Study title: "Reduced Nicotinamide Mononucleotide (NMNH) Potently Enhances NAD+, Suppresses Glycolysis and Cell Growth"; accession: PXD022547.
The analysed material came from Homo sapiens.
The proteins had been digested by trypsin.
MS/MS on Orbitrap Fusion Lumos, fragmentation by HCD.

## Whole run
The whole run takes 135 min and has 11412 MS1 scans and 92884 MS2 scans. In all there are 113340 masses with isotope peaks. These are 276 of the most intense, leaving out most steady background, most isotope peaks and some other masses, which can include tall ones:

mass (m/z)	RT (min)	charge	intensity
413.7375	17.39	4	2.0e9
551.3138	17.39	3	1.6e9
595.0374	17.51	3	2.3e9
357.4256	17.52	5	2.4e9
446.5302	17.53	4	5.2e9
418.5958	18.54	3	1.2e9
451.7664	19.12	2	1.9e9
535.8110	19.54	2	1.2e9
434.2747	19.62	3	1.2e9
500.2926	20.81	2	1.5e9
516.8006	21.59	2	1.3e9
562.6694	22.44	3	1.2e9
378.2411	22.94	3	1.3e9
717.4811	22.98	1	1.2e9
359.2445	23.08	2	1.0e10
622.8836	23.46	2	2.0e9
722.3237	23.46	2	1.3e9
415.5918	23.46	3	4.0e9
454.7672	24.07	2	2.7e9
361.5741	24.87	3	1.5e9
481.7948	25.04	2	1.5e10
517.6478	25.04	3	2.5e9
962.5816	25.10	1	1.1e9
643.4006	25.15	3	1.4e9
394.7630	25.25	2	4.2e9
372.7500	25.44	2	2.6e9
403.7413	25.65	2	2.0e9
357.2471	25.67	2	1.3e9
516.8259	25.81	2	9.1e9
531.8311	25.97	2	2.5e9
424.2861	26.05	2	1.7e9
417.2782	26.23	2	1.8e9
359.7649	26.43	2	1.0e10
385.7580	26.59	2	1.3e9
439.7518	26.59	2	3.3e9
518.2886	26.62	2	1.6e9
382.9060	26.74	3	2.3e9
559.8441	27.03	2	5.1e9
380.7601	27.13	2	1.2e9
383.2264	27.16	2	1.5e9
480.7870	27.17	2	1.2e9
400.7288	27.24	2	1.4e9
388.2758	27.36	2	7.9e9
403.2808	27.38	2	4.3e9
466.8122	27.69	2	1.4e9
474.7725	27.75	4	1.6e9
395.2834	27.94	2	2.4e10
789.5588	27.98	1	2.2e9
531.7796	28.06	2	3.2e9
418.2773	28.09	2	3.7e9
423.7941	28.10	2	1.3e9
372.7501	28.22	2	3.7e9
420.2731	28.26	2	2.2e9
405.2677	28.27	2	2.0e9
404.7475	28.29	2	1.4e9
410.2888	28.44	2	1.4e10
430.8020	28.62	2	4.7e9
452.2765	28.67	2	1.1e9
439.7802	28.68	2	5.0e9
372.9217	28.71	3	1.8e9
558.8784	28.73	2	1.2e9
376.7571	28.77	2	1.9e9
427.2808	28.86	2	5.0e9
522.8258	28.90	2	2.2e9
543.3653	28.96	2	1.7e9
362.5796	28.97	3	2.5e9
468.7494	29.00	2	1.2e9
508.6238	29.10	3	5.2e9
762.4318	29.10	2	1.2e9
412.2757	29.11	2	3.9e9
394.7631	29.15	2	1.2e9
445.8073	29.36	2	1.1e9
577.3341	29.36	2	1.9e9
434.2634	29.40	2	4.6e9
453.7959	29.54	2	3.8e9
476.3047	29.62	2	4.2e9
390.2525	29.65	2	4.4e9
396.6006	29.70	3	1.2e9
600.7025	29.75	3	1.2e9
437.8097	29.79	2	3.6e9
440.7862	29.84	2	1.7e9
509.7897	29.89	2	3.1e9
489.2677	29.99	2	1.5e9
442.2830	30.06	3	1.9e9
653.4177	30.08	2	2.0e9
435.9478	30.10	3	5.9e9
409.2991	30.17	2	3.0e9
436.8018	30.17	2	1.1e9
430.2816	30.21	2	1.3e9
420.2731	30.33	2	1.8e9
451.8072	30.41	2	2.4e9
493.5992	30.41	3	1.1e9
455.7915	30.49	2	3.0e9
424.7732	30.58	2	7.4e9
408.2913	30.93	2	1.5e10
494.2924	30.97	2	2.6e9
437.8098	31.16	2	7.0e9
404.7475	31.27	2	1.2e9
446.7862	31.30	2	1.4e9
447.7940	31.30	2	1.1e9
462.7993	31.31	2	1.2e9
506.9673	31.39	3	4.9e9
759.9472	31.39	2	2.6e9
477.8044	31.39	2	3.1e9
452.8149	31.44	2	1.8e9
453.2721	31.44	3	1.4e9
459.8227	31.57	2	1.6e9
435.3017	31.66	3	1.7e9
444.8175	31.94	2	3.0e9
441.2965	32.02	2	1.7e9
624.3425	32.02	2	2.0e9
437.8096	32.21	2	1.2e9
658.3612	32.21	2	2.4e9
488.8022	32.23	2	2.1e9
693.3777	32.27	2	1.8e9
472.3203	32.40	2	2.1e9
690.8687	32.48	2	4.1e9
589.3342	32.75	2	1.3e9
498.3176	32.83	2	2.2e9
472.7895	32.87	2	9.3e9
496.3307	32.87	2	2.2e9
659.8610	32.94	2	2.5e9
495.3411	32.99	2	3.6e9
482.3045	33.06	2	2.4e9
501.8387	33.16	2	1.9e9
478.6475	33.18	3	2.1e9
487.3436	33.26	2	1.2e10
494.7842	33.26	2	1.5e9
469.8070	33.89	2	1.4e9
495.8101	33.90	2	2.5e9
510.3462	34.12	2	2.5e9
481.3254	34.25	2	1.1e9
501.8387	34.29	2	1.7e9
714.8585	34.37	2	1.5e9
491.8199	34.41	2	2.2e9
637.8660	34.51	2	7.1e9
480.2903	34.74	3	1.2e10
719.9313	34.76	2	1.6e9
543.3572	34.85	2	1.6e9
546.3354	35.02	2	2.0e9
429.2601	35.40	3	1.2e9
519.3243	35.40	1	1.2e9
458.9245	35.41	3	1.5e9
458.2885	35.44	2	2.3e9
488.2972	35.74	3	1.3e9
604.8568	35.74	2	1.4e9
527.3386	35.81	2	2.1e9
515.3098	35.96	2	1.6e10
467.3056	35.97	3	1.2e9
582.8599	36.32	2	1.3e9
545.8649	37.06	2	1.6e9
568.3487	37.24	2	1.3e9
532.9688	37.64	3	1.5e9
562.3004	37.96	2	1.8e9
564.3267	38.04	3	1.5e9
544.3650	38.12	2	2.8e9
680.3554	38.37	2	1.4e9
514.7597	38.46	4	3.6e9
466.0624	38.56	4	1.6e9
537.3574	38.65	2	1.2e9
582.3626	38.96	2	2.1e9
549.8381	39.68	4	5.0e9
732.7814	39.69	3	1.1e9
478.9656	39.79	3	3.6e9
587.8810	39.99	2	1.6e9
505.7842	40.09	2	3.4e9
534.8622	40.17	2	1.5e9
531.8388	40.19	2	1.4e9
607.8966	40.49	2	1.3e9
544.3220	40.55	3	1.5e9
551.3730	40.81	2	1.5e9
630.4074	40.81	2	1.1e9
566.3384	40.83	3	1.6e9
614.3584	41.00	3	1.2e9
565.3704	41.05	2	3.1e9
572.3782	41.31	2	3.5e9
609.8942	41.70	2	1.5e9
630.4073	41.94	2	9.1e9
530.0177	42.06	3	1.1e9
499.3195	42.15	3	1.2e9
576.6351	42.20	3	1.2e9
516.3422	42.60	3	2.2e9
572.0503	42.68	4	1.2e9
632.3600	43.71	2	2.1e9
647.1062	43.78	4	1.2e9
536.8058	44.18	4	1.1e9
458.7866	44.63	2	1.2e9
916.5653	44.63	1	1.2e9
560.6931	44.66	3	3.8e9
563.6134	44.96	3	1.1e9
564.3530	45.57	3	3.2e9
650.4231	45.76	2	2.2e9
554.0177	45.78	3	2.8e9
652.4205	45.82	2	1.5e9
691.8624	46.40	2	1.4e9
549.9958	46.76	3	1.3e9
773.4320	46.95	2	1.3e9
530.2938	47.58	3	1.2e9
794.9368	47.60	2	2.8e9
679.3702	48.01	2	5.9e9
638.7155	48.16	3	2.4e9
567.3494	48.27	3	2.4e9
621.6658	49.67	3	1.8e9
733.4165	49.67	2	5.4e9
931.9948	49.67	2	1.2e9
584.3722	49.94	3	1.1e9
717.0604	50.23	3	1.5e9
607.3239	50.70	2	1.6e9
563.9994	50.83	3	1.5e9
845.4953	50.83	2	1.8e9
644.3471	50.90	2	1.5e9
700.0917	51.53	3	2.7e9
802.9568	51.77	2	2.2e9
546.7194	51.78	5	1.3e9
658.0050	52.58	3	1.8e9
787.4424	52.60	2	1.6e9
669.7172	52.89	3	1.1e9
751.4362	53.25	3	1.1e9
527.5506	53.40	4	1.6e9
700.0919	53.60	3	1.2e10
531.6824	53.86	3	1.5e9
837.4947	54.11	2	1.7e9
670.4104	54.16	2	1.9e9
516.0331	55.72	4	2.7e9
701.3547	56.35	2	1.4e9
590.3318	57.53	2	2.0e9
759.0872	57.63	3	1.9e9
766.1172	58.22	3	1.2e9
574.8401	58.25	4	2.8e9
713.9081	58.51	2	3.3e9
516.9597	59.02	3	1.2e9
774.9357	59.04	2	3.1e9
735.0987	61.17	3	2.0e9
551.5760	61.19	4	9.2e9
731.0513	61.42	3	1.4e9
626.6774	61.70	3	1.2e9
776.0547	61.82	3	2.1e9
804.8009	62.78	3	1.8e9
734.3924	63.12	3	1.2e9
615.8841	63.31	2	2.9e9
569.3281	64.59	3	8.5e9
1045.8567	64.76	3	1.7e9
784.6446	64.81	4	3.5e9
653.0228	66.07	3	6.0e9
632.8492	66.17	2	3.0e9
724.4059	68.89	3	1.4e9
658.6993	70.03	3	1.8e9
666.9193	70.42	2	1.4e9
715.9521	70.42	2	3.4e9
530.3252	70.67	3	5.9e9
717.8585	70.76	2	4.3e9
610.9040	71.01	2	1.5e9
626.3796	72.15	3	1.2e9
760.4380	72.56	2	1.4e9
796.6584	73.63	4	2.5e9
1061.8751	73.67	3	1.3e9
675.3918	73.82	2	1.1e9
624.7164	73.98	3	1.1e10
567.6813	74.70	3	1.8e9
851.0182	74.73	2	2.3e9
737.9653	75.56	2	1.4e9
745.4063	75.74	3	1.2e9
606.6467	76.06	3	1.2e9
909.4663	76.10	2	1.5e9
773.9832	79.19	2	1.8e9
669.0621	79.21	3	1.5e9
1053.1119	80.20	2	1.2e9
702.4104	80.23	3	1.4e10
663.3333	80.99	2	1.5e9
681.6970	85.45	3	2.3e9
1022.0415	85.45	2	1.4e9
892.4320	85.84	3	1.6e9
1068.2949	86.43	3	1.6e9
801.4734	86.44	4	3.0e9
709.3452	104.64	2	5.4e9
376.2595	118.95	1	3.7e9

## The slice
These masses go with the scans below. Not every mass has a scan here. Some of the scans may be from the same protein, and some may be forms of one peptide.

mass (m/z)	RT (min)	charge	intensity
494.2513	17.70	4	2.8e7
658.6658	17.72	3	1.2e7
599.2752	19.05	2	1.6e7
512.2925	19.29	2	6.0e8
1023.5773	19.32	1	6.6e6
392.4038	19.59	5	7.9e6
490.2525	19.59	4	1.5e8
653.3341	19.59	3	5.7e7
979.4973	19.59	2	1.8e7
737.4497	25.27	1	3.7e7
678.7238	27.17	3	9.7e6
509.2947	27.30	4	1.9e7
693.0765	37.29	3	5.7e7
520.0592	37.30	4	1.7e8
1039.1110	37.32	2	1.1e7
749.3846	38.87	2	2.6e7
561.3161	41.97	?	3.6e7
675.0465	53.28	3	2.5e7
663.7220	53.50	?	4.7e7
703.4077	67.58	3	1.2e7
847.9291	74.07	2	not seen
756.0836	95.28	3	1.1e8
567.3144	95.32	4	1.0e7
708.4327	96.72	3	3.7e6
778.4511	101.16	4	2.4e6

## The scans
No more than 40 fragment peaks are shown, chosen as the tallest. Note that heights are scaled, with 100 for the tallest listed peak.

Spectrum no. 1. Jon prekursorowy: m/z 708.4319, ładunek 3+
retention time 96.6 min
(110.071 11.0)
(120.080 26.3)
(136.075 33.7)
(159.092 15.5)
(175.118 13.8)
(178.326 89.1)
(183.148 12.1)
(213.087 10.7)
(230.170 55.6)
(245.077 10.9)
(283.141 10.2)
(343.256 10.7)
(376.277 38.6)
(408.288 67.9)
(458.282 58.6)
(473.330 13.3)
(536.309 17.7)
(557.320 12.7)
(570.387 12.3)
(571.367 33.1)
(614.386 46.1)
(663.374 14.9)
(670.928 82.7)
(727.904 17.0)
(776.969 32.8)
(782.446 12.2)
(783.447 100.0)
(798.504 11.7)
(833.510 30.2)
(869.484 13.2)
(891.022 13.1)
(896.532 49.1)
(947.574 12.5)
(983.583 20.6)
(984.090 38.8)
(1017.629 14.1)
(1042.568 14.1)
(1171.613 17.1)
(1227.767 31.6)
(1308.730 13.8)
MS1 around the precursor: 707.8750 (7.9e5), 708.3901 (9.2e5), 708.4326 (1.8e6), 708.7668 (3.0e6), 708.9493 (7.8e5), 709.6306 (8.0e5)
Identified fragments: 175.118: y1, 408.288: y5(2+), 1017.629: y7, 1227.767: y9, 614.386: y9(2+), 670.928: y10(2+), 776.969: y12(2+), 833.510: y13(2+), 891.022: y14(2+), 343.256: b1, 458.282: b2, 571.367: b3, 783.447: b5, 896.532: b6, 1308.730: b10, 213.087: PD internal, 536.309: PDLPL internal, 230.170: tag ion
First choice: (tmt)-LDLPDLPLSDILK(tmt)GR (99%)
Source protein: Cytospin-B (SPECC1, Q5M775)

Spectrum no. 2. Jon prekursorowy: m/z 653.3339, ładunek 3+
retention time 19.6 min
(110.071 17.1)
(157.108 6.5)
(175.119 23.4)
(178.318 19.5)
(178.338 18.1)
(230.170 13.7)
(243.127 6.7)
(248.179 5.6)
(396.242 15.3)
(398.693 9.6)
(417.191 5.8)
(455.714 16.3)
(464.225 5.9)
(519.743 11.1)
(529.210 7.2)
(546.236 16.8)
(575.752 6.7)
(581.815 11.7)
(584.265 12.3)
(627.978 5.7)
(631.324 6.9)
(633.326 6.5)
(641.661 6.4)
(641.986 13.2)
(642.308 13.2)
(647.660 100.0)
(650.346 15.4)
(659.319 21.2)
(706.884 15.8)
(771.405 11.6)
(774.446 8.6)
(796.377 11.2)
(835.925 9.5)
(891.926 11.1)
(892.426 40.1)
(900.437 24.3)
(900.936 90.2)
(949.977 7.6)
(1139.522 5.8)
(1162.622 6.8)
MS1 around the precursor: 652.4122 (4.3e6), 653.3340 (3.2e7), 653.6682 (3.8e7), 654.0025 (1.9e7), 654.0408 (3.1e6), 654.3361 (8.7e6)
Identified fragments: 175.119: y1, 396.242: y4(2+), 1162.622: y7, 581.815: y7(2+), 650.346: y8(2+), 706.884: y9(2+), 771.405: y10(2+), 835.925: y11(2+), 417.191: b3, 546.236: b4, 659.319: b5, 796.377: b6, 398.693: b6(2+), 455.714: b7(2+), 519.743: b8(2+), 584.265: b9(2+), 157.108: y1-18, 774.446: y4-17, 529.210: b4-17, 575.752: b9-17(2+), 631.324: a5, 647.660: p-17(3+), 110.071: immonium H, 230.170: tag ion
First choice: RMEELHNQEMQK(tmt)R (99%)
Source protein: Splicing factor, proline- and glutamine-rich (SFPQ, P23246)

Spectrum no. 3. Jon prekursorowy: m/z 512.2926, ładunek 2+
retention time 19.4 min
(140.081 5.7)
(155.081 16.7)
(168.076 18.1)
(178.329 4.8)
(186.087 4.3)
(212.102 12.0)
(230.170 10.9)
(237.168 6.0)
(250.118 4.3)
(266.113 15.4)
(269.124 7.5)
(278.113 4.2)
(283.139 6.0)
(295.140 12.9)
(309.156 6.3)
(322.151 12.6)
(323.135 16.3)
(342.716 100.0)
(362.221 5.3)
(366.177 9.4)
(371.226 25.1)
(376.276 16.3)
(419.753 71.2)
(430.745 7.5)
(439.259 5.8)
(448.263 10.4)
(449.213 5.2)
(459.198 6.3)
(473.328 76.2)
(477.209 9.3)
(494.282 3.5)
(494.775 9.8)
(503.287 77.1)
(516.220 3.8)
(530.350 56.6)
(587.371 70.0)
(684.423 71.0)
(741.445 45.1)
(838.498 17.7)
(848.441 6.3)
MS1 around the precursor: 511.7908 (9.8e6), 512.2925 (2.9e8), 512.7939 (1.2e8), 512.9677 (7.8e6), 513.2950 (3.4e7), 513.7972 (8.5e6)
Identified fragments: 376.276: y1, 473.328: y2, 530.350: y3, 587.371: y4, 684.423: y5, 342.716: y5(2+), 741.445: y6, 371.226: y6(2+), 838.498: y7, 419.753: y7(2+), 448.263: y8(2+), 186.087: b2, 283.139: b3, 168.076: b2-18, 266.113: b3-17, 322.151: b4-18, 323.135: b4-17, 477.209: b6-17, 503.287: p-18(2+), 155.081: GP internal, 212.102: GPG internal, 269.124: GPGG internal, 309.156: GPGP internal, 366.177: PGPGG internal, 230.170: tag ion
First choice: QGPGPGGPK(tmt) (99%)
Source protein: Splicing factor, proline- and glutamine-rich (SFPQ, P23246)

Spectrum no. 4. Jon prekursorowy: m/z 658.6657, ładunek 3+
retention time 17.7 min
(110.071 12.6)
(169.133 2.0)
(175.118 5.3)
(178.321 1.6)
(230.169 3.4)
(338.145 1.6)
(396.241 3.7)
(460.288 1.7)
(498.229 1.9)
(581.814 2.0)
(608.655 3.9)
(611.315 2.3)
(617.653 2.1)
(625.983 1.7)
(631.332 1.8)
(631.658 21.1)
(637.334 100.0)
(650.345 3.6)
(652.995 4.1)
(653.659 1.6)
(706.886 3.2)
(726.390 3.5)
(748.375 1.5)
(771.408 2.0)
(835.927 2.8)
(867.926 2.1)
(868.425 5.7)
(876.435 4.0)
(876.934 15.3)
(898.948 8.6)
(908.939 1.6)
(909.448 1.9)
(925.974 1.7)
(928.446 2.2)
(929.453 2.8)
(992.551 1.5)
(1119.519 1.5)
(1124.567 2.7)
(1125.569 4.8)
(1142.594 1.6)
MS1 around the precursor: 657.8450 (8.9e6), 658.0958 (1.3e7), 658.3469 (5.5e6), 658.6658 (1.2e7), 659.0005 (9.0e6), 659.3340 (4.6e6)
Against scan 2, the neutral mass is about 16.00 Da heavier. The peaks in common include that scan's y1, y4(2+), y7(2+), y8(2+), y9(2+), y10(2+) and y11(2+).
Identified fragments: 175.118: y1, 396.241: y4(2+), 581.814: y7(2+), 650.345: y8(2+), 706.886: y9(2+), 771.408: y10(2+), 835.927: y11(2+), 909.448: y12(2+), 498.229: b4-64, 611.315: b5-64, 748.375: b6-64, 1119.519: b9-64, 637.334: p-64(3+), 652.995: p-17(3+), 110.071: immonium H, 230.169: tag ion
First choice: RM(ox)EELHNQEMQK(tmt)R (95%)
Source protein: Splicing factor, proline- and glutamine-rich (SFPQ, P23246)

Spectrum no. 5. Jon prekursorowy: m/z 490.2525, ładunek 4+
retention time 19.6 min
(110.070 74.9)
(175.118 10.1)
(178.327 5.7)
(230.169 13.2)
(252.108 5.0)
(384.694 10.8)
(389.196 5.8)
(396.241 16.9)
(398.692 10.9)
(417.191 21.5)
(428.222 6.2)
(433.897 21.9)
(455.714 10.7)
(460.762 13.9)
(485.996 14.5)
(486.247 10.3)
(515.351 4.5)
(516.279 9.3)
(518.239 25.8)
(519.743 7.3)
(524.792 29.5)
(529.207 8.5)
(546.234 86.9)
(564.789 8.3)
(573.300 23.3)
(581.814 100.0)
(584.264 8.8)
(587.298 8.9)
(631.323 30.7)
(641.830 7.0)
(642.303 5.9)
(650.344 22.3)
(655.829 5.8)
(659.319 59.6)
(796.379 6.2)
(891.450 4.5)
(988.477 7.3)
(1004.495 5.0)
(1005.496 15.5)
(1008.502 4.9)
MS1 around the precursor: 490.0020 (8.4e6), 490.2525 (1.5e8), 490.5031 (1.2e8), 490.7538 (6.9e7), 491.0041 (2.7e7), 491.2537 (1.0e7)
Same neutral mass as scan 2, in a different charge state and at about the same time. Shared peaks include scan 2's b6(2+), b7(2+), b8(2+), b9(2+), y1, y4(2+), y7(2+) and y8(2+).
Identified fragments: 175.118: y1, 396.241: y4(2+), 460.762: y5(2+), 524.792: y6(2+), 581.814: y7(2+), 650.344: y8(2+), 433.897: y8(3+), 417.191: b3, 546.234: b4, 659.319: b5, 796.379: b6, 398.692: b6(2+), 455.714: b7(2+), 519.743: b8(2+), 584.264: b9(2+), 515.351: y2-17, 516.279: y6-17(2+), 573.300: y7-17(2+), 641.830: y8-17(2+), 529.207: b4-17, 389.196: a3, 518.239: a4, 631.323: a5, 485.996: p-17(4+), 252.108: HN internal, 110.070: immonium H, 230.169: tag ion, 486.247: p-17(4+) 13C
First choice: RMEELHNQEMQK(tmt)R (99%)
Source protein: Splicing factor, proline- and glutamine-rich (SFPQ, P23246)

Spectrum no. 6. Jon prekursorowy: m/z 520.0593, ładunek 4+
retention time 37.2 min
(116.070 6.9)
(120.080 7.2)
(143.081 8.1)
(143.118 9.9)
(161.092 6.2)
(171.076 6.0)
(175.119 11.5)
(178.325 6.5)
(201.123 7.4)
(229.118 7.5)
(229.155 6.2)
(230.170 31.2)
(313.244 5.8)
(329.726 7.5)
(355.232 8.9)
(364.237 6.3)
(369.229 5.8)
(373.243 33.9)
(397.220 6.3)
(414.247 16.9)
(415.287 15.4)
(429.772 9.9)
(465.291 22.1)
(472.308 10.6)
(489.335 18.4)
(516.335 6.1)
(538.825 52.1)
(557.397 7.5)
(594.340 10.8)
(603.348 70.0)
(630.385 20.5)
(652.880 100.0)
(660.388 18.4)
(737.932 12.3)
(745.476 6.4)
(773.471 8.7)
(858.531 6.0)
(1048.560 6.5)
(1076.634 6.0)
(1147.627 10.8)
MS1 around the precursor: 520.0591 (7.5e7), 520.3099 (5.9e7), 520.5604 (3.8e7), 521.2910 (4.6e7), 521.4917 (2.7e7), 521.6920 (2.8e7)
Identified fragments: 175.119: y1, 414.247: y4, 858.531: y6, 429.772: y6(2+), 465.291: y7(2+), 1076.634: y8, 538.825: y8(2+), 603.348: y9(2+), 652.880: y10(2+), 737.932: y12(2+), 630.385: y14(3+), 660.388: b5, 773.471: b6, 397.220: y4-17, 594.340: y9-18(2+), 171.076: b2-18, 161.092: a2, 745.476: a6, 143.081: AA internal, 201.123: VE-28 internal, 229.118: VE internal, 415.287: GK(tmt) internal, 472.308: GK(tmt)G internal, 516.335: TGK(tmt) internal, 120.080: immonium F, 230.170: tag ion
First choice: STGK(tmt)GIVEFASK(tmt)PAAR (99%)
Source protein: Splicing factor, proline- and glutamine-rich (SFPQ, P23246)

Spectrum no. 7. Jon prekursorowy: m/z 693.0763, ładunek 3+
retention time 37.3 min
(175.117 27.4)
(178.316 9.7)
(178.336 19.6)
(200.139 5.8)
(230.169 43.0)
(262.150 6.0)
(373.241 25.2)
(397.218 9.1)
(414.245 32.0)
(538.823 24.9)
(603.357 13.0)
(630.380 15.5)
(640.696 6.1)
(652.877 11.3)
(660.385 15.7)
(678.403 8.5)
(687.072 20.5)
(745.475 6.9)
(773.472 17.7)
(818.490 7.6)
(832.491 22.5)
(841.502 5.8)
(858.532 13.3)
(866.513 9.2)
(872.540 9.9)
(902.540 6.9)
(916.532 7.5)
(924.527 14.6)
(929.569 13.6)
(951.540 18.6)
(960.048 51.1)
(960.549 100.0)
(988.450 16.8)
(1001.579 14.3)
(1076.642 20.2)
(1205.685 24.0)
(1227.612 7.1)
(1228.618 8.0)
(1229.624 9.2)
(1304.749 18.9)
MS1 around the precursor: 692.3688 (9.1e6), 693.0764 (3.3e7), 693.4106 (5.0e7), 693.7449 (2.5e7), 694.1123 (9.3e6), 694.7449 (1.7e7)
Same neutral mass as scan 6, at another charge and at about the same time. Recurring here: scan 6's b6, y1, y4, y6, y8, y8(2+), y10(2+) and y14(3+).
Identified fragments: 175.117: y1, 414.245: y4, 858.532: y6, 929.569: y7, 1076.642: y8, 538.823: y8(2+), 1205.685: y9, 1304.749: y10, 652.877: y10(2+), 630.380: y14(3+), 660.385: b5, 773.472: b6, 872.540: b7, 1001.579: b8, 832.491: b12(2+), 916.532: b14(2+), 397.218: y4-17, 841.502: y6-17, 745.475: a6, 687.072: p-18(3+), 230.169: tag ion
First choice: STGK(tmt)GIVEFASK(tmt)PAAR (99%)
Source protein: Splicing factor, proline- and glutamine-rich (SFPQ, P23246)

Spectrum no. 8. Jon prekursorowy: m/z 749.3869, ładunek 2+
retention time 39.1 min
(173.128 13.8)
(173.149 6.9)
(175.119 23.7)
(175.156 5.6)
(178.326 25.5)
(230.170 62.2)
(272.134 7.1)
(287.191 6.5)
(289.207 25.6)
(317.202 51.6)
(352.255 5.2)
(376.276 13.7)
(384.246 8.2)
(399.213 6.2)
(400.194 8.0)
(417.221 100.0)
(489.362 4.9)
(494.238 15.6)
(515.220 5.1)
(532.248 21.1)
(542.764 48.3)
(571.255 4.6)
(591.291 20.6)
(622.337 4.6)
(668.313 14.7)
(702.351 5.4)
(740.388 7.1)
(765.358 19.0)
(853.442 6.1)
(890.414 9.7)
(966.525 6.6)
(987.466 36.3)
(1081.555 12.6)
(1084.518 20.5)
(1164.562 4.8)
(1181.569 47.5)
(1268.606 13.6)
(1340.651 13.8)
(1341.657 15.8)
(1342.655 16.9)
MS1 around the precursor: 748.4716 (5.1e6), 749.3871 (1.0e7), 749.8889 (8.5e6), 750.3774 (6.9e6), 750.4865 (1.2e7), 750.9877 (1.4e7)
Identified fragments: 175.119: y1, 417.221: y3, 532.248: y4, 702.351: y6, 890.414: y8, 987.466: y9, 494.238: y9(2+), 1084.518: y10, 542.764: y10(2+), 1181.569: y11, 591.291: y11(2+), 317.202: b1, 853.442: b7, 966.525: b8, 1081.555: b9, 272.134: y2-17, 400.194: y3-17, 515.220: y4-17, 289.207: a1, 740.388: p-18(2+), 571.255: PGMGLN(deam) internal, 230.170: tag ion
First choice: (tmt)-SPPPGMGLN(deam)QNR (99%)
Source protein: Splicing factor, proline- and glutamine-rich (SFPQ, P23246)

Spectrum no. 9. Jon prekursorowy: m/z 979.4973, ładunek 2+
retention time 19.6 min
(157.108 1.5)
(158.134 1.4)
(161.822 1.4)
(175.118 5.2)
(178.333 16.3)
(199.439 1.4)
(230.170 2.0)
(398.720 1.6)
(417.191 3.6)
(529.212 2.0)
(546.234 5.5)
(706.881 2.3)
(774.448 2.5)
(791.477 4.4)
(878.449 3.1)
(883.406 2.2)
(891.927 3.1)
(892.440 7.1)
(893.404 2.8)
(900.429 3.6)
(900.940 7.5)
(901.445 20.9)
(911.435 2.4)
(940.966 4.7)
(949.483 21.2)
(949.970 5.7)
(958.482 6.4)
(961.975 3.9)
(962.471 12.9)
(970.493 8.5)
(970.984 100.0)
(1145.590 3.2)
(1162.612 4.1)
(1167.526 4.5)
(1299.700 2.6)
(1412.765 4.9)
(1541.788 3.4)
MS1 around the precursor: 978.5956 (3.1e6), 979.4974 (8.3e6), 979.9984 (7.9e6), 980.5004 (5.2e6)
The same neutral mass as scan 2, at another charge and at about the same time. Recurring here: that scan's b3, b4, y1, y7 and y9(2+).
Identified fragments: 175.118: y1, 791.477: y4, 1162.612: y7, 1299.700: y8, 1412.765: y9, 706.881: y9(2+), 1541.788: y10, 901.445: y12(2+), 417.191: b3, 546.234: b4, 1167.526: b9, 892.440: b12(2+), 157.108: y1-18, 774.448: y4-17, 1145.590: y7-17, 529.212: b4-17, 893.404: b7-17, 970.493: p-18(2+), 970.984: p-17(2+), 230.170: tag ion
First choice: RMEELHNQEMQK(tmt)R (99%)
Source protein: Splicing factor, proline- and glutamine-rich (SFPQ, P23246)

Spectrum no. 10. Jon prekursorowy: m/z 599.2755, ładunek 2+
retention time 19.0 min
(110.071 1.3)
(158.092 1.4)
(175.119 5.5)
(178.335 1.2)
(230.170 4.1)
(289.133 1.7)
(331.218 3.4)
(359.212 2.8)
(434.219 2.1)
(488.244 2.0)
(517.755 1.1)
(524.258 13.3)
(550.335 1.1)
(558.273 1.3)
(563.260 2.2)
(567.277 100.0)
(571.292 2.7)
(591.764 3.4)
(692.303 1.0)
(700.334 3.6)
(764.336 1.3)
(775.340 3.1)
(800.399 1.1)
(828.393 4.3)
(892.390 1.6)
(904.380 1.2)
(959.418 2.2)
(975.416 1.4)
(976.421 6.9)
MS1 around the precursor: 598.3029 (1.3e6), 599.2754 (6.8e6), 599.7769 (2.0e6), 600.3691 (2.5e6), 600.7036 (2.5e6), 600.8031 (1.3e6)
Identified fragments: 175.119: y1, 434.219: y3, 563.260: y4, 692.303: y5, 359.212: b1, 764.336: b4, 892.390: b5, 158.092: y1-17, 289.133: y2-17, 775.340: y6-64, 571.292: b3-64, 700.334: b4-64, 828.393: b5-64, 331.218: a1, 567.277: p-64(2+), 230.170: tag ion
First choice: (tmt)-EM(ox)EEQMR (90%)
Source protein: Splicing factor, proline- and glutamine-rich (SFPQ, P23246)

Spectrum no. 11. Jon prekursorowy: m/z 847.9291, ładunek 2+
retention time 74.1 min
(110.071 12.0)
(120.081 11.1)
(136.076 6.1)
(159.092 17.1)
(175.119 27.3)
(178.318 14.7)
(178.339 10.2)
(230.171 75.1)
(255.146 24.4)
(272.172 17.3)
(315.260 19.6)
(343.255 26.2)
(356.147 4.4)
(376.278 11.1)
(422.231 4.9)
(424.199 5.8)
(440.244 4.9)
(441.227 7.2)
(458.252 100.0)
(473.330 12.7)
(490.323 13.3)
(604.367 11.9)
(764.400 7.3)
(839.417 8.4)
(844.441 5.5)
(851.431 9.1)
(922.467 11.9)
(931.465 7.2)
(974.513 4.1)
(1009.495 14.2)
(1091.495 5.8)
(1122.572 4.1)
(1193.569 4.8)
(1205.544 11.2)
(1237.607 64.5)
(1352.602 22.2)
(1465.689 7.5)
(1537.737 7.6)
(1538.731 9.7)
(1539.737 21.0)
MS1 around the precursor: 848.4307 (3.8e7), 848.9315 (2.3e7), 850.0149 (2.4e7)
Identified fragments: 175.119: y1, 272.172: y2, 458.252: y3, 844.441: y7, 931.465: y8, 1091.495: y9, 1205.544: y10, 1352.602: y11, 343.255: b1, 490.323: b2, 604.367: b3, 764.400: b4, 851.431: b5, 922.467: b6, 1009.495: b7, 1122.572: b8, 1237.607: b9, 255.146: y2-17, 440.244: y3-18, 441.227: y3-17, 315.260: a1, 839.417: p-17(2+), 120.081: immonium F, 159.092: immonium W, 230.171: tag ion
First choice: (tmt)-LFNC(cam)SASLDWPR (99%)
Source protein: Ribosomal biogenesis protein LAS1L (LAS1L, Q9Y4W2)

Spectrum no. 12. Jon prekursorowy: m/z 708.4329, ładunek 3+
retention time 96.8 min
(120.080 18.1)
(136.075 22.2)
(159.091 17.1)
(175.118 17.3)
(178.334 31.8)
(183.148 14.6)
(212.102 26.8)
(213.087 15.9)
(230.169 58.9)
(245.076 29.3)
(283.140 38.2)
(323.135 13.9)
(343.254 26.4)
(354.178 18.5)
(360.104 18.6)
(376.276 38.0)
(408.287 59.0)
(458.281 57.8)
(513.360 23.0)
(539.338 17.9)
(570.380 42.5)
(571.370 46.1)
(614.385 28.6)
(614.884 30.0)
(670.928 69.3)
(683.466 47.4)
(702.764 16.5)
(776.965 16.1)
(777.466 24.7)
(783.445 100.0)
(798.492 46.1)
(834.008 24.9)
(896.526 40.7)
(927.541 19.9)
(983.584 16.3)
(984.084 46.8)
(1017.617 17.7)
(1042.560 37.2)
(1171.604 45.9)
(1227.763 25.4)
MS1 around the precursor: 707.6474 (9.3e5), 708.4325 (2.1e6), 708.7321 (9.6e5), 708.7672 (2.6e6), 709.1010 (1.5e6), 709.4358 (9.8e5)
Same precursor as scan 1 and at about the same time. Recurring here: that scan's b6, y1, y5(2+), y7, y9, y9(2+), y10(2+) and y12(2+).
Identified fragments: 175.118: y1, 408.287: y5(2+), 1017.617: y7, 1227.763: y9, 614.385: y9(2+), 670.928: y10(2+), 776.965: y12(2+), 343.254: b1, 458.281: b2, 571.370: b3, 783.445: b5, 896.526: b6, 702.764: p-17(3+), 230.169: tag ion, 614.884: y9(2+) 13C, 777.466: y12(2+) 13C
First choice: (tmt)-LDLPDLPLSDILK(tmt)GR (99%)
Source protein: Cytospin-B (SPECC1, Q5M775)

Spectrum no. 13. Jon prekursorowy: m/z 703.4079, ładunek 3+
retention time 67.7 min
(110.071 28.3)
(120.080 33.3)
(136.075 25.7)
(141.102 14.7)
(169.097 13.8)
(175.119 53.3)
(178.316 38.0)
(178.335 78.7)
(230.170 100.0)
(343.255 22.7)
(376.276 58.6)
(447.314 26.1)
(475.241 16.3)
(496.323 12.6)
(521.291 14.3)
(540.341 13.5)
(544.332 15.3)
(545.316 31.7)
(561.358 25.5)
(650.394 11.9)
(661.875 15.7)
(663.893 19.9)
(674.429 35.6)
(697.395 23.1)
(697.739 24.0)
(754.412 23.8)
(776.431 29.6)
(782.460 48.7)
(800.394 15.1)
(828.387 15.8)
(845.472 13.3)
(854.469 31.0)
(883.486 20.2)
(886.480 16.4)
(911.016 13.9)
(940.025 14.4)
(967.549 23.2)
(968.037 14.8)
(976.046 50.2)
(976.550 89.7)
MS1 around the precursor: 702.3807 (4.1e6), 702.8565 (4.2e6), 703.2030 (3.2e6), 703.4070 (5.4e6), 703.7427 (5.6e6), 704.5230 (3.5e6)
Identified fragments: 175.119: y1, 674.429: y10(2+), 782.460: y12(2+), 883.486: y14(2+), 343.255: b1, 545.316: b3, 661.875: b8(2+), 697.395: b9(2+), 754.412: b10(2+), 854.469: b12(2+), 911.016: b13(2+), 967.549: b14(2+), 800.394: b6-18, 845.472: b12-18(2+), 697.739: p-17(3+), 120.080: immonium F, 230.170: tag ion
First choice: (tmt)-ISDSEGFK(tmt)ANLSLLR (99%)
Source protein: Splicing factor, proline- and glutamine-rich (SFPQ, P23246)

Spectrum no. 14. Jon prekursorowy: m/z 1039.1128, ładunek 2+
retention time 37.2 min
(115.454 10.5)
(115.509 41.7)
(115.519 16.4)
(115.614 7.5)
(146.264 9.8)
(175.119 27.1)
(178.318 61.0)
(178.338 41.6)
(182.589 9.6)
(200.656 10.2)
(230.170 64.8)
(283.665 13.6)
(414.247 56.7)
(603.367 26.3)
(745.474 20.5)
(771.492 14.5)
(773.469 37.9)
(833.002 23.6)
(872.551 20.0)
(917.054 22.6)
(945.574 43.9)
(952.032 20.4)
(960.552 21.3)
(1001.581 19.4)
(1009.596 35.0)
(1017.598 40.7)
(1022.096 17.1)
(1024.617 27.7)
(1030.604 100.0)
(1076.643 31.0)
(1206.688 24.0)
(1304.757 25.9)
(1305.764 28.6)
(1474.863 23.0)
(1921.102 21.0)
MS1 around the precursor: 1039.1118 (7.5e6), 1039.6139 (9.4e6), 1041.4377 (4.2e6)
Same neutral mass as scan 6, in a different charge state and at about the same time. Shared peaks include that scan's b6, y1, y4 and y8.
Identified fragments: 175.119: y1, 414.247: y4, 771.492: y5, 1076.643: y8, 1304.757: y10, 1474.863: y12, 603.367: b4, 773.469: b6, 872.551: b7, 1001.581: b8, 745.474: a6, 1030.604: p-17(2+), 230.170: tag ion, 1305.764: y10 13C
First choice: STGK(tmt)GIVEFASK(tmt)PAAR (90%)
Source protein: Splicing factor, proline- and glutamine-rich (SFPQ, P23246)

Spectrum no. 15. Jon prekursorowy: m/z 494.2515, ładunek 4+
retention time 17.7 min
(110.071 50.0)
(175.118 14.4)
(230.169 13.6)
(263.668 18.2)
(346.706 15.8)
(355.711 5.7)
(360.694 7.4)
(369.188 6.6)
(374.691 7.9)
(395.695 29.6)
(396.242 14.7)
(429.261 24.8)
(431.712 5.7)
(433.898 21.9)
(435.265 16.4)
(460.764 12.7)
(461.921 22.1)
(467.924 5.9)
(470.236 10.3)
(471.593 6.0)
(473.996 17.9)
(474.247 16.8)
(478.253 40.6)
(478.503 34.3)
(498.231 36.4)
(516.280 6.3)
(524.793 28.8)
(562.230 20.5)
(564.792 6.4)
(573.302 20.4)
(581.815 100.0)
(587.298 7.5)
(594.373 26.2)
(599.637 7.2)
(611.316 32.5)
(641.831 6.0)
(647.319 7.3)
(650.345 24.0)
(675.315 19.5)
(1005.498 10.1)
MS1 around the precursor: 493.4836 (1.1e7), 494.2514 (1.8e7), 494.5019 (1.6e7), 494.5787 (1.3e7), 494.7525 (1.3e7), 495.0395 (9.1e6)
Same neutral mass as scan 4, in a different charge state and at about the same time. Shared peaks include that scan's y1, y4(2+), y7(2+) and y8(2+).
Identified fragments: 175.118: y1, 396.242: y4(2+), 460.764: y5(2+), 524.793: y6(2+), 581.815: y7(2+), 650.345: y8(2+), 433.898: y8(3+), 471.593: y9(3+), 562.230: b4, 675.315: b5, 516.280: y6-17(2+), 573.302: y7-17(2+), 641.831: y8-17(2+), 369.188: b3-64, 498.231: b4-64, 611.316: b5-64, 647.319: a5, 478.253: p-64(4+), 110.071: immonium H, 230.169: tag ion, 478.503: p-64(4+) 13C
First choice: RM(ox)EELHNQEMQK(tmt)R (99%)
Source protein: Splicing factor, proline- and glutamine-rich (SFPQ, P23246)

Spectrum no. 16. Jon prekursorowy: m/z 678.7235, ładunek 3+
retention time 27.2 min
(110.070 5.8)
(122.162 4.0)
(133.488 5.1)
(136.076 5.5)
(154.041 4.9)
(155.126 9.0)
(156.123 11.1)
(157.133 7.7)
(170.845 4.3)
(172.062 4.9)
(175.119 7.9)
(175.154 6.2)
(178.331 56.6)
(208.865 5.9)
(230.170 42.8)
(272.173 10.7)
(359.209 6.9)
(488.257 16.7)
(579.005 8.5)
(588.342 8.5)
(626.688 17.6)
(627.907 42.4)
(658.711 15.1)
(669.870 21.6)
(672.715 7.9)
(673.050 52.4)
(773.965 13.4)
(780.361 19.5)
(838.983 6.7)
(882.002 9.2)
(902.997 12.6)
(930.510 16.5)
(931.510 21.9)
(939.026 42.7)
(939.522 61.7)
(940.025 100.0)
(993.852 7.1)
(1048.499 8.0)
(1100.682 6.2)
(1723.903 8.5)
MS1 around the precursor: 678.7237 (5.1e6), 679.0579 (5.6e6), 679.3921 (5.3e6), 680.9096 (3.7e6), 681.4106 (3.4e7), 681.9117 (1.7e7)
Identified fragments: 175.119: y1, 272.173: y2, 627.907: y7(2+), 773.965: y9(2+), 359.209: b1, 488.257: b2, 780.361: b4, 1048.499: b7, 882.002: b9(2+), 930.510: b10(2+), 672.715: p-18(3+), 673.050: p-17(3+), 136.076: immonium Y, 230.170: tag ion
First choice: (tmt)-EEYEGPNK(tmt)K(tmt)PR (99%)
Source protein: Splicing factor, proline- and glutamine-rich (SFPQ, P23246)

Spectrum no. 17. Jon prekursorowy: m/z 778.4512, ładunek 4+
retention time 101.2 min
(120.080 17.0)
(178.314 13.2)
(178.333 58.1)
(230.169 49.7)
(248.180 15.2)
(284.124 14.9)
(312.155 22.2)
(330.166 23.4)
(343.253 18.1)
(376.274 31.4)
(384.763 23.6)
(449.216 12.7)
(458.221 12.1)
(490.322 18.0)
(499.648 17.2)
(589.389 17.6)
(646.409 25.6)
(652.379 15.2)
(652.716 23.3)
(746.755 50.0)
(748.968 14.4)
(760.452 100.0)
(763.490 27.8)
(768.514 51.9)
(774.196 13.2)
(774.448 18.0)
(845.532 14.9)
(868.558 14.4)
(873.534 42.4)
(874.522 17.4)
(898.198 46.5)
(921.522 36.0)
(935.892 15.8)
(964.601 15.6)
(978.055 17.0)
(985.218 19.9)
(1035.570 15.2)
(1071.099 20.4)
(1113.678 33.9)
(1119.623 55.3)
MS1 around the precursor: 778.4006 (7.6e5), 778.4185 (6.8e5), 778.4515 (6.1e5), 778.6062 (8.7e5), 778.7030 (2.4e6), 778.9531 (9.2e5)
Identified fragments: 376.274: y1, 748.968: y8(2+), 499.648: y8(3+), 921.522: y11(2+), 652.379: y12(3+), 1035.570: y13(2+), 1071.099: y14(2+), 1119.623: y15(2+), 746.755: y15(3+), 343.253: b1, 490.322: b2, 589.389: b3, 646.409: b4, 760.452: b5, 873.534: b6, 774.196: p-17(4+), 284.124: PAD internal, 312.155: DIT-18 internal, 330.166: DIT internal, 120.080: immonium F, 230.169: tag ion, 652.716: y12(3+) 13C, 774.448: p-17(4+) 13C
First choice: (tmt)-LFVGNLPADITEDEFK(tmt)RLFAK(tmt) (99%)
Source protein: Splicing factor, proline- and glutamine-rich (SFPQ, P23246)

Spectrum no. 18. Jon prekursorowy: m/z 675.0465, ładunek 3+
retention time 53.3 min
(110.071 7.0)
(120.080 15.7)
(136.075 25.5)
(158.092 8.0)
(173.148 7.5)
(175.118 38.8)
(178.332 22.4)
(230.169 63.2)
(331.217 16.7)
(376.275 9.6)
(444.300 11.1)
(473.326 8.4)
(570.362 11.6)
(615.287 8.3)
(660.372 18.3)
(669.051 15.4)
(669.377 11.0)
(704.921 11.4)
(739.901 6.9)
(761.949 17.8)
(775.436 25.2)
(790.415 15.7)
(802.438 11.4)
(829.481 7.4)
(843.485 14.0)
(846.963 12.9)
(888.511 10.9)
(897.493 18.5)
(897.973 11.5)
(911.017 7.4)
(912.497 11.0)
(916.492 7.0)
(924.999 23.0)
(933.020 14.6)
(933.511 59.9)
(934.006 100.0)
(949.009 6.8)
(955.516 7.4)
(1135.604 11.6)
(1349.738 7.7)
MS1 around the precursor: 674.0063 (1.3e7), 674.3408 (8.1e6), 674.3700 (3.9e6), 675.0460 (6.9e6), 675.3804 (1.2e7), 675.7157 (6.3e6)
Identified fragments: 175.118: y1, 615.287: y4, 1135.604: y6, 1349.738: y8, 739.901: y9(2+), 790.415: y10(2+), 846.963: y11(2+), 331.217: b1, 444.300: b2, 775.436: b5, 888.511: b6, 704.921: b8(2+), 761.949: b9(2+), 843.485: b10(2+), 924.999: b11(2+), 158.092: y1-17, 955.516: y5-17, 916.492: b11-17(2+), 669.377: p-17(3+), 136.075: immonium Y, 230.169: tag ion
First choice: (tmt)-TLTETIYK(tmt)NYYR (99%)
Source protein: 7SK snRNA methylphosphate capping enzyme (MEPCE, Q7L2J0)

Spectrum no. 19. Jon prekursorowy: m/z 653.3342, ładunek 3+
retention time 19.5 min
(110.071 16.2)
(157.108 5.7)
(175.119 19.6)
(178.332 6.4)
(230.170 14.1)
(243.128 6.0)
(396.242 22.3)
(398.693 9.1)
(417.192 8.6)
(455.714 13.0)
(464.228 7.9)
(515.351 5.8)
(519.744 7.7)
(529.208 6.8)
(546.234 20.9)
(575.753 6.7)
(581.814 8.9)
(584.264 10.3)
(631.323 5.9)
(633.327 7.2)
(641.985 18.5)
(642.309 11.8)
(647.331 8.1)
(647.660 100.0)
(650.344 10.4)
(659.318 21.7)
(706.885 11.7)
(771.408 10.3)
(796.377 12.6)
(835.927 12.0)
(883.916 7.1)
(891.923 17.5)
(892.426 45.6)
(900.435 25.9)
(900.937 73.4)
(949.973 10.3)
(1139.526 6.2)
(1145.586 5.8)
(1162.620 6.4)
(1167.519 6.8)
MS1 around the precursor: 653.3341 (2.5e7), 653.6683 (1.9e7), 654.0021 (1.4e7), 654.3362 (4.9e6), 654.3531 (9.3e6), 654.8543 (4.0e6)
The same neutral mass as scan 5, at another charge and at about the same time. Shared peaks include scan 5's b6(2+), b7(2+), b8(2+), b9(2+), y1, y4(2+), y7(2+) and y8(2+).
Identified fragments: 175.119: y1, 396.242: y4(2+), 1162.620: y7, 581.814: y7(2+), 650.344: y8(2+), 706.885: y9(2+), 771.408: y10(2+), 835.927: y11(2+), 417.192: b3, 546.234: b4, 659.318: b5, 796.377: b6, 398.693: b6(2+), 455.714: b7(2+), 519.744: b8(2+), 1167.519: b9, 584.264: b9(2+), 157.108: y1-18, 515.351: y2-17, 1145.586: y7-17, 529.208: b4-17, 575.753: b9-17(2+), 631.323: a5, 1139.526: a9, 647.331: p-18(3+), 647.660: p-17(3+), 110.071: immonium H, 230.170: tag ion
First choice: RMEELHNQEMQK(tmt)R (99%)
Source protein: Splicing factor, proline- and glutamine-rich (SFPQ, P23246)

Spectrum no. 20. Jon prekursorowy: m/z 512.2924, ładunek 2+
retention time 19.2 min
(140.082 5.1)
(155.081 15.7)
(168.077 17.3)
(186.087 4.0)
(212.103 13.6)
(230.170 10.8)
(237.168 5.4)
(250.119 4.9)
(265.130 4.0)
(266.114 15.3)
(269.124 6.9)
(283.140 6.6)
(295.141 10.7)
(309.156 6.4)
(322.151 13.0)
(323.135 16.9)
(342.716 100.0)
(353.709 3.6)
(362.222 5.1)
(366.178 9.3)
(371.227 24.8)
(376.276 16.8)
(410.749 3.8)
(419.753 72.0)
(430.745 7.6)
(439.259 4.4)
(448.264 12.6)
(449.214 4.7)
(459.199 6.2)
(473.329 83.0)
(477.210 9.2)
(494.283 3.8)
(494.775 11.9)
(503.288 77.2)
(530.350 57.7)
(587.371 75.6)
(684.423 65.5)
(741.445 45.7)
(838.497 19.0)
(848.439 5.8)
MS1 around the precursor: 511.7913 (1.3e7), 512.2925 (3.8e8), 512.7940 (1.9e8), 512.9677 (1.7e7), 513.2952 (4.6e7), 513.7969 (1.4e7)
Same precursor as scan 3 and at about the same time. Recurring here: that scan's y4, y5, y5(2+), y6, y6(2+), y7, y7(2+) and y8(2+).
Identified fragments: 376.276: y1, 473.329: y2, 530.350: y3, 587.371: y4, 684.423: y5, 342.716: y5(2+), 741.445: y6, 371.227: y6(2+), 838.497: y7, 419.753: y7(2+), 448.264: y8(2+), 186.087: b2, 283.140: b3, 168.077: b2-18, 265.130: b3-18, 266.114: b3-17, 322.151: b4-18, 323.135: b4-17, 477.210: b6-17, 503.288: p-18(2+), 155.081: GP internal, 212.103: GPG internal, 269.124: GPGG internal, 309.156: GPGP internal, 366.178: PGPGG internal, 230.170: tag ion
First choice: QGPGPGGPK(tmt) (99%)
Source protein: Splicing factor, proline- and glutamine-rich (SFPQ, P23246)

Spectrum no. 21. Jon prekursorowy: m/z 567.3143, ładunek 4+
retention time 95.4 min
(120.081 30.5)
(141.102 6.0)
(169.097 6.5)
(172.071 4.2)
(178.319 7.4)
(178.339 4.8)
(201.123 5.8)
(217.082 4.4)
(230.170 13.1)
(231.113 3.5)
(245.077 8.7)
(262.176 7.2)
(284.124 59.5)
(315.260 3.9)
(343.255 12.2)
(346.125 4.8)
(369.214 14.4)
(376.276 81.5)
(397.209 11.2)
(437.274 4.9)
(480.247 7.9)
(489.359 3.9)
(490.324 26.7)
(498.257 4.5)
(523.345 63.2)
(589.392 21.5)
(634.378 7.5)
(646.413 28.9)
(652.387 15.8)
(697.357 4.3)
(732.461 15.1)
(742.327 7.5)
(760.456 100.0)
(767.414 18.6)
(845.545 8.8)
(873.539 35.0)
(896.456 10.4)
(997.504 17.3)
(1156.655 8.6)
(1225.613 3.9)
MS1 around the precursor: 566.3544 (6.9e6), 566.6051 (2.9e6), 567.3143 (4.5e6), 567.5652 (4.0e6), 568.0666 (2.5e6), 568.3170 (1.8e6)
Compared with scan 17, this peptide measures about 844.55 Da lighter. The peaks in common include scan 17's b1, b2, b3, b4, b5, b6 and y1. Moved by the same mass, divided by the ion's charge: that scan's y15(2+) to 697.357 (y10(2+) here).
Identified fragments: 376.276: y1, 523.345: y2, 262.176: y2(2+), 652.387: y3, 767.414: y4, 896.456: y5, 997.504: y6, 1225.613: y8, 697.357: y10(2+), 343.255: b1, 490.324: b2, 589.392: b3, 646.413: b4, 760.456: b5, 873.539: b6, 1156.655: b9, 634.378: y3-18, 315.260: a1, 732.461: a5, 845.545: a6, 141.102: PA-28 internal, 169.097: PA internal, 172.071: GN internal, 217.082: ED-28 internal, 245.077: ED internal, 284.124: PAD internal, 346.125: TED internal, 397.209: LPAD internal, 498.257: PADIT internal, 120.081: immonium F, 230.170: tag ion
First choice: (tmt)-LFVGNLPADITEDEFK(tmt) (99%)
Source protein: Splicing factor, proline- and glutamine-rich (SFPQ, P23246)

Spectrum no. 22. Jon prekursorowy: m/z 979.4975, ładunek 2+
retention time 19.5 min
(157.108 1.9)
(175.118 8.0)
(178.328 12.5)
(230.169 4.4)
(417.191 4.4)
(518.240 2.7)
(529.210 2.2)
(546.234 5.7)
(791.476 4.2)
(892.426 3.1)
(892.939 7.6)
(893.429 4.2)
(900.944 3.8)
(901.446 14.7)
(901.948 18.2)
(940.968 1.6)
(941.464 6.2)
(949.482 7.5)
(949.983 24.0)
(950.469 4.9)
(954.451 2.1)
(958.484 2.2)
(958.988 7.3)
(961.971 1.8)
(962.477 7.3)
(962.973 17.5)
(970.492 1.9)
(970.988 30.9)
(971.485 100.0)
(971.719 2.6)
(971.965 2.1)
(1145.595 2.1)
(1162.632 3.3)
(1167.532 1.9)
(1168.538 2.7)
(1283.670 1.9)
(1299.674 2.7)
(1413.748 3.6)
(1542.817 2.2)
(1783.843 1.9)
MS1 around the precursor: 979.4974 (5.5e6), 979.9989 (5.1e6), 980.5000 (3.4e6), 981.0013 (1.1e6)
The same neutral mass as scan 19, in a different charge state and at about the same time. Recurring here: that scan's b3, b4, b9, y1 and y7.
Identified fragments: 175.118: y1, 791.476: y4, 1162.632: y7, 1299.674: y8, 901.446: y12(2+), 417.191: b3, 546.234: b4, 1167.532: b9, 157.108: y1-18, 1145.595: y7-17, 892.939: y12-17(2+), 529.210: b4-17, 518.240: a4, 970.492: p-18(2+), 970.988: p-17(2+), 230.169: tag ion, 901.948: y12(2+) 13C, 1168.538: b9 13C
First choice: RMEELHNQEMQK(tmt)R (99%)
Source protein: Splicing factor, proline- and glutamine-rich (SFPQ, P23246)

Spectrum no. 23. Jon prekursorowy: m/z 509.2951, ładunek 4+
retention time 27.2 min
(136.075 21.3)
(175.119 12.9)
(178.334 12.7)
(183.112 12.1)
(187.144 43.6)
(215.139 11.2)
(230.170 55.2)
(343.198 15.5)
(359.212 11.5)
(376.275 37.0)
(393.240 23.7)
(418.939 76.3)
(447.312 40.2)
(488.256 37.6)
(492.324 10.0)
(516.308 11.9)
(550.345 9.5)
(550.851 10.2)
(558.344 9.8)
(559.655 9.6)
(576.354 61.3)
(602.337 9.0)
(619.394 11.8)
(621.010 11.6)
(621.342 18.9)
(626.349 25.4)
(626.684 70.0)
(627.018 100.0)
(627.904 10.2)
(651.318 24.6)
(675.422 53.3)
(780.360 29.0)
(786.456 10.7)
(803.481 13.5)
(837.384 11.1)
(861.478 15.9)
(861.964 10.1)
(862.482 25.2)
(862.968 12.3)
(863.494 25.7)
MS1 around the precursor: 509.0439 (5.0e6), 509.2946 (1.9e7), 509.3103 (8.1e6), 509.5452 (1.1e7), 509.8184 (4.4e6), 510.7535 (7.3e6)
Same neutral mass as scan 16, at another charge and at about the same time. Recurring here: scan 16's b1, b2, b4, y1 and y7(2+).
Identified fragments: 175.119: y1, 627.904: y7(2+), 418.939: y7(3+), 516.308: y9(3+), 359.212: b1, 488.256: b2, 651.318: b3, 780.360: b4, 837.384: b5, 619.394: y7-17(2+), 136.075: immonium Y, 230.170: tag ion
First choice: (tmt)-EEYEGPNK(tmt)K(tmt)PR (99%)
Source protein: Splicing factor, proline- and glutamine-rich (SFPQ, P23246)

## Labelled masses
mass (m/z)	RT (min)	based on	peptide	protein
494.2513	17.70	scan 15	RM(ox)EELHNQEMQK(tmt)R	SFPQ
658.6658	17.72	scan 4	RM(ox)EELHNQEMQK(tmt)R	SFPQ
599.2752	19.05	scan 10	(tmt)-EM(ox)EEQMR	SFPQ
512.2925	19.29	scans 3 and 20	QGPGPGGPK(tmt)	SFPQ
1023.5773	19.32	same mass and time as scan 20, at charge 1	QGPGPGGPK(tmt)	SFPQ
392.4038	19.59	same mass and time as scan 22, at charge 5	RMEELHNQEMQK(tmt)R	SFPQ
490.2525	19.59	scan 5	RMEELHNQEMQK(tmt)R	SFPQ
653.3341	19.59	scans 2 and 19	RMEELHNQEMQK(tmt)R	SFPQ
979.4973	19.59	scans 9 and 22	RMEELHNQEMQK(tmt)R	SFPQ
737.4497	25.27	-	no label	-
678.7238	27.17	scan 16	(tmt)-EEYEGPNK(tmt)K(tmt)PR	SFPQ
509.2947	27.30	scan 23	(tmt)-EEYEGPNK(tmt)K(tmt)PR	SFPQ
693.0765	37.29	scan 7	STGK(tmt)GIVEFASK(tmt)PAAR	SFPQ
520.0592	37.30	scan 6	STGK(tmt)GIVEFASK(tmt)PAAR	SFPQ
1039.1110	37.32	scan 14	STGK(tmt)GIVEFASK(tmt)PAAR	SFPQ
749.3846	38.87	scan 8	(tmt)-SPPPGMGLN(deam)QNR	SFPQ
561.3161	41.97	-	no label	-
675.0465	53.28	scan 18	(tmt)-TLTETIYK(tmt)NYYR	MEPCE
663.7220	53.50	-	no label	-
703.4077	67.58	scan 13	(tmt)-ISDSEGFK(tmt)ANLSLLR	SFPQ
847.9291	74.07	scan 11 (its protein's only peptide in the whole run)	(tmt)-LFNC(cam)SASLDWPR	LAS1L (rests on one peptide)
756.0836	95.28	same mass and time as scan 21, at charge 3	(tmt)-LFVGNLPADITEDEFK(tmt)	SFPQ
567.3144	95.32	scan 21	(tmt)-LFVGNLPADITEDEFK(tmt)	SFPQ
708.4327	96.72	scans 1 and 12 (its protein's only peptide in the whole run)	(tmt)-LDLPDLPLSDILK(tmt)GR	SPECC1 (rests on one peptide)
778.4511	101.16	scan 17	(tmt)-LFVGNLPADITEDEFK(tmt)RLFAK(tmt)	SFPQ

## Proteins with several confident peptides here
- Scans 2, 3, 4, 5, 6, 7, 8, 9, 10, 13, 14, 15, 16, 17, 19, 20, 21, 22 and 23: 9 peptides of Splicing factor, proline- and glutamine-rich (SFPQ, P23246). These scans cover residues 33-44, 200-208, 272-286, 299-319, 410-425, 548-560, 584-590 and 696-706 of its 707 residues.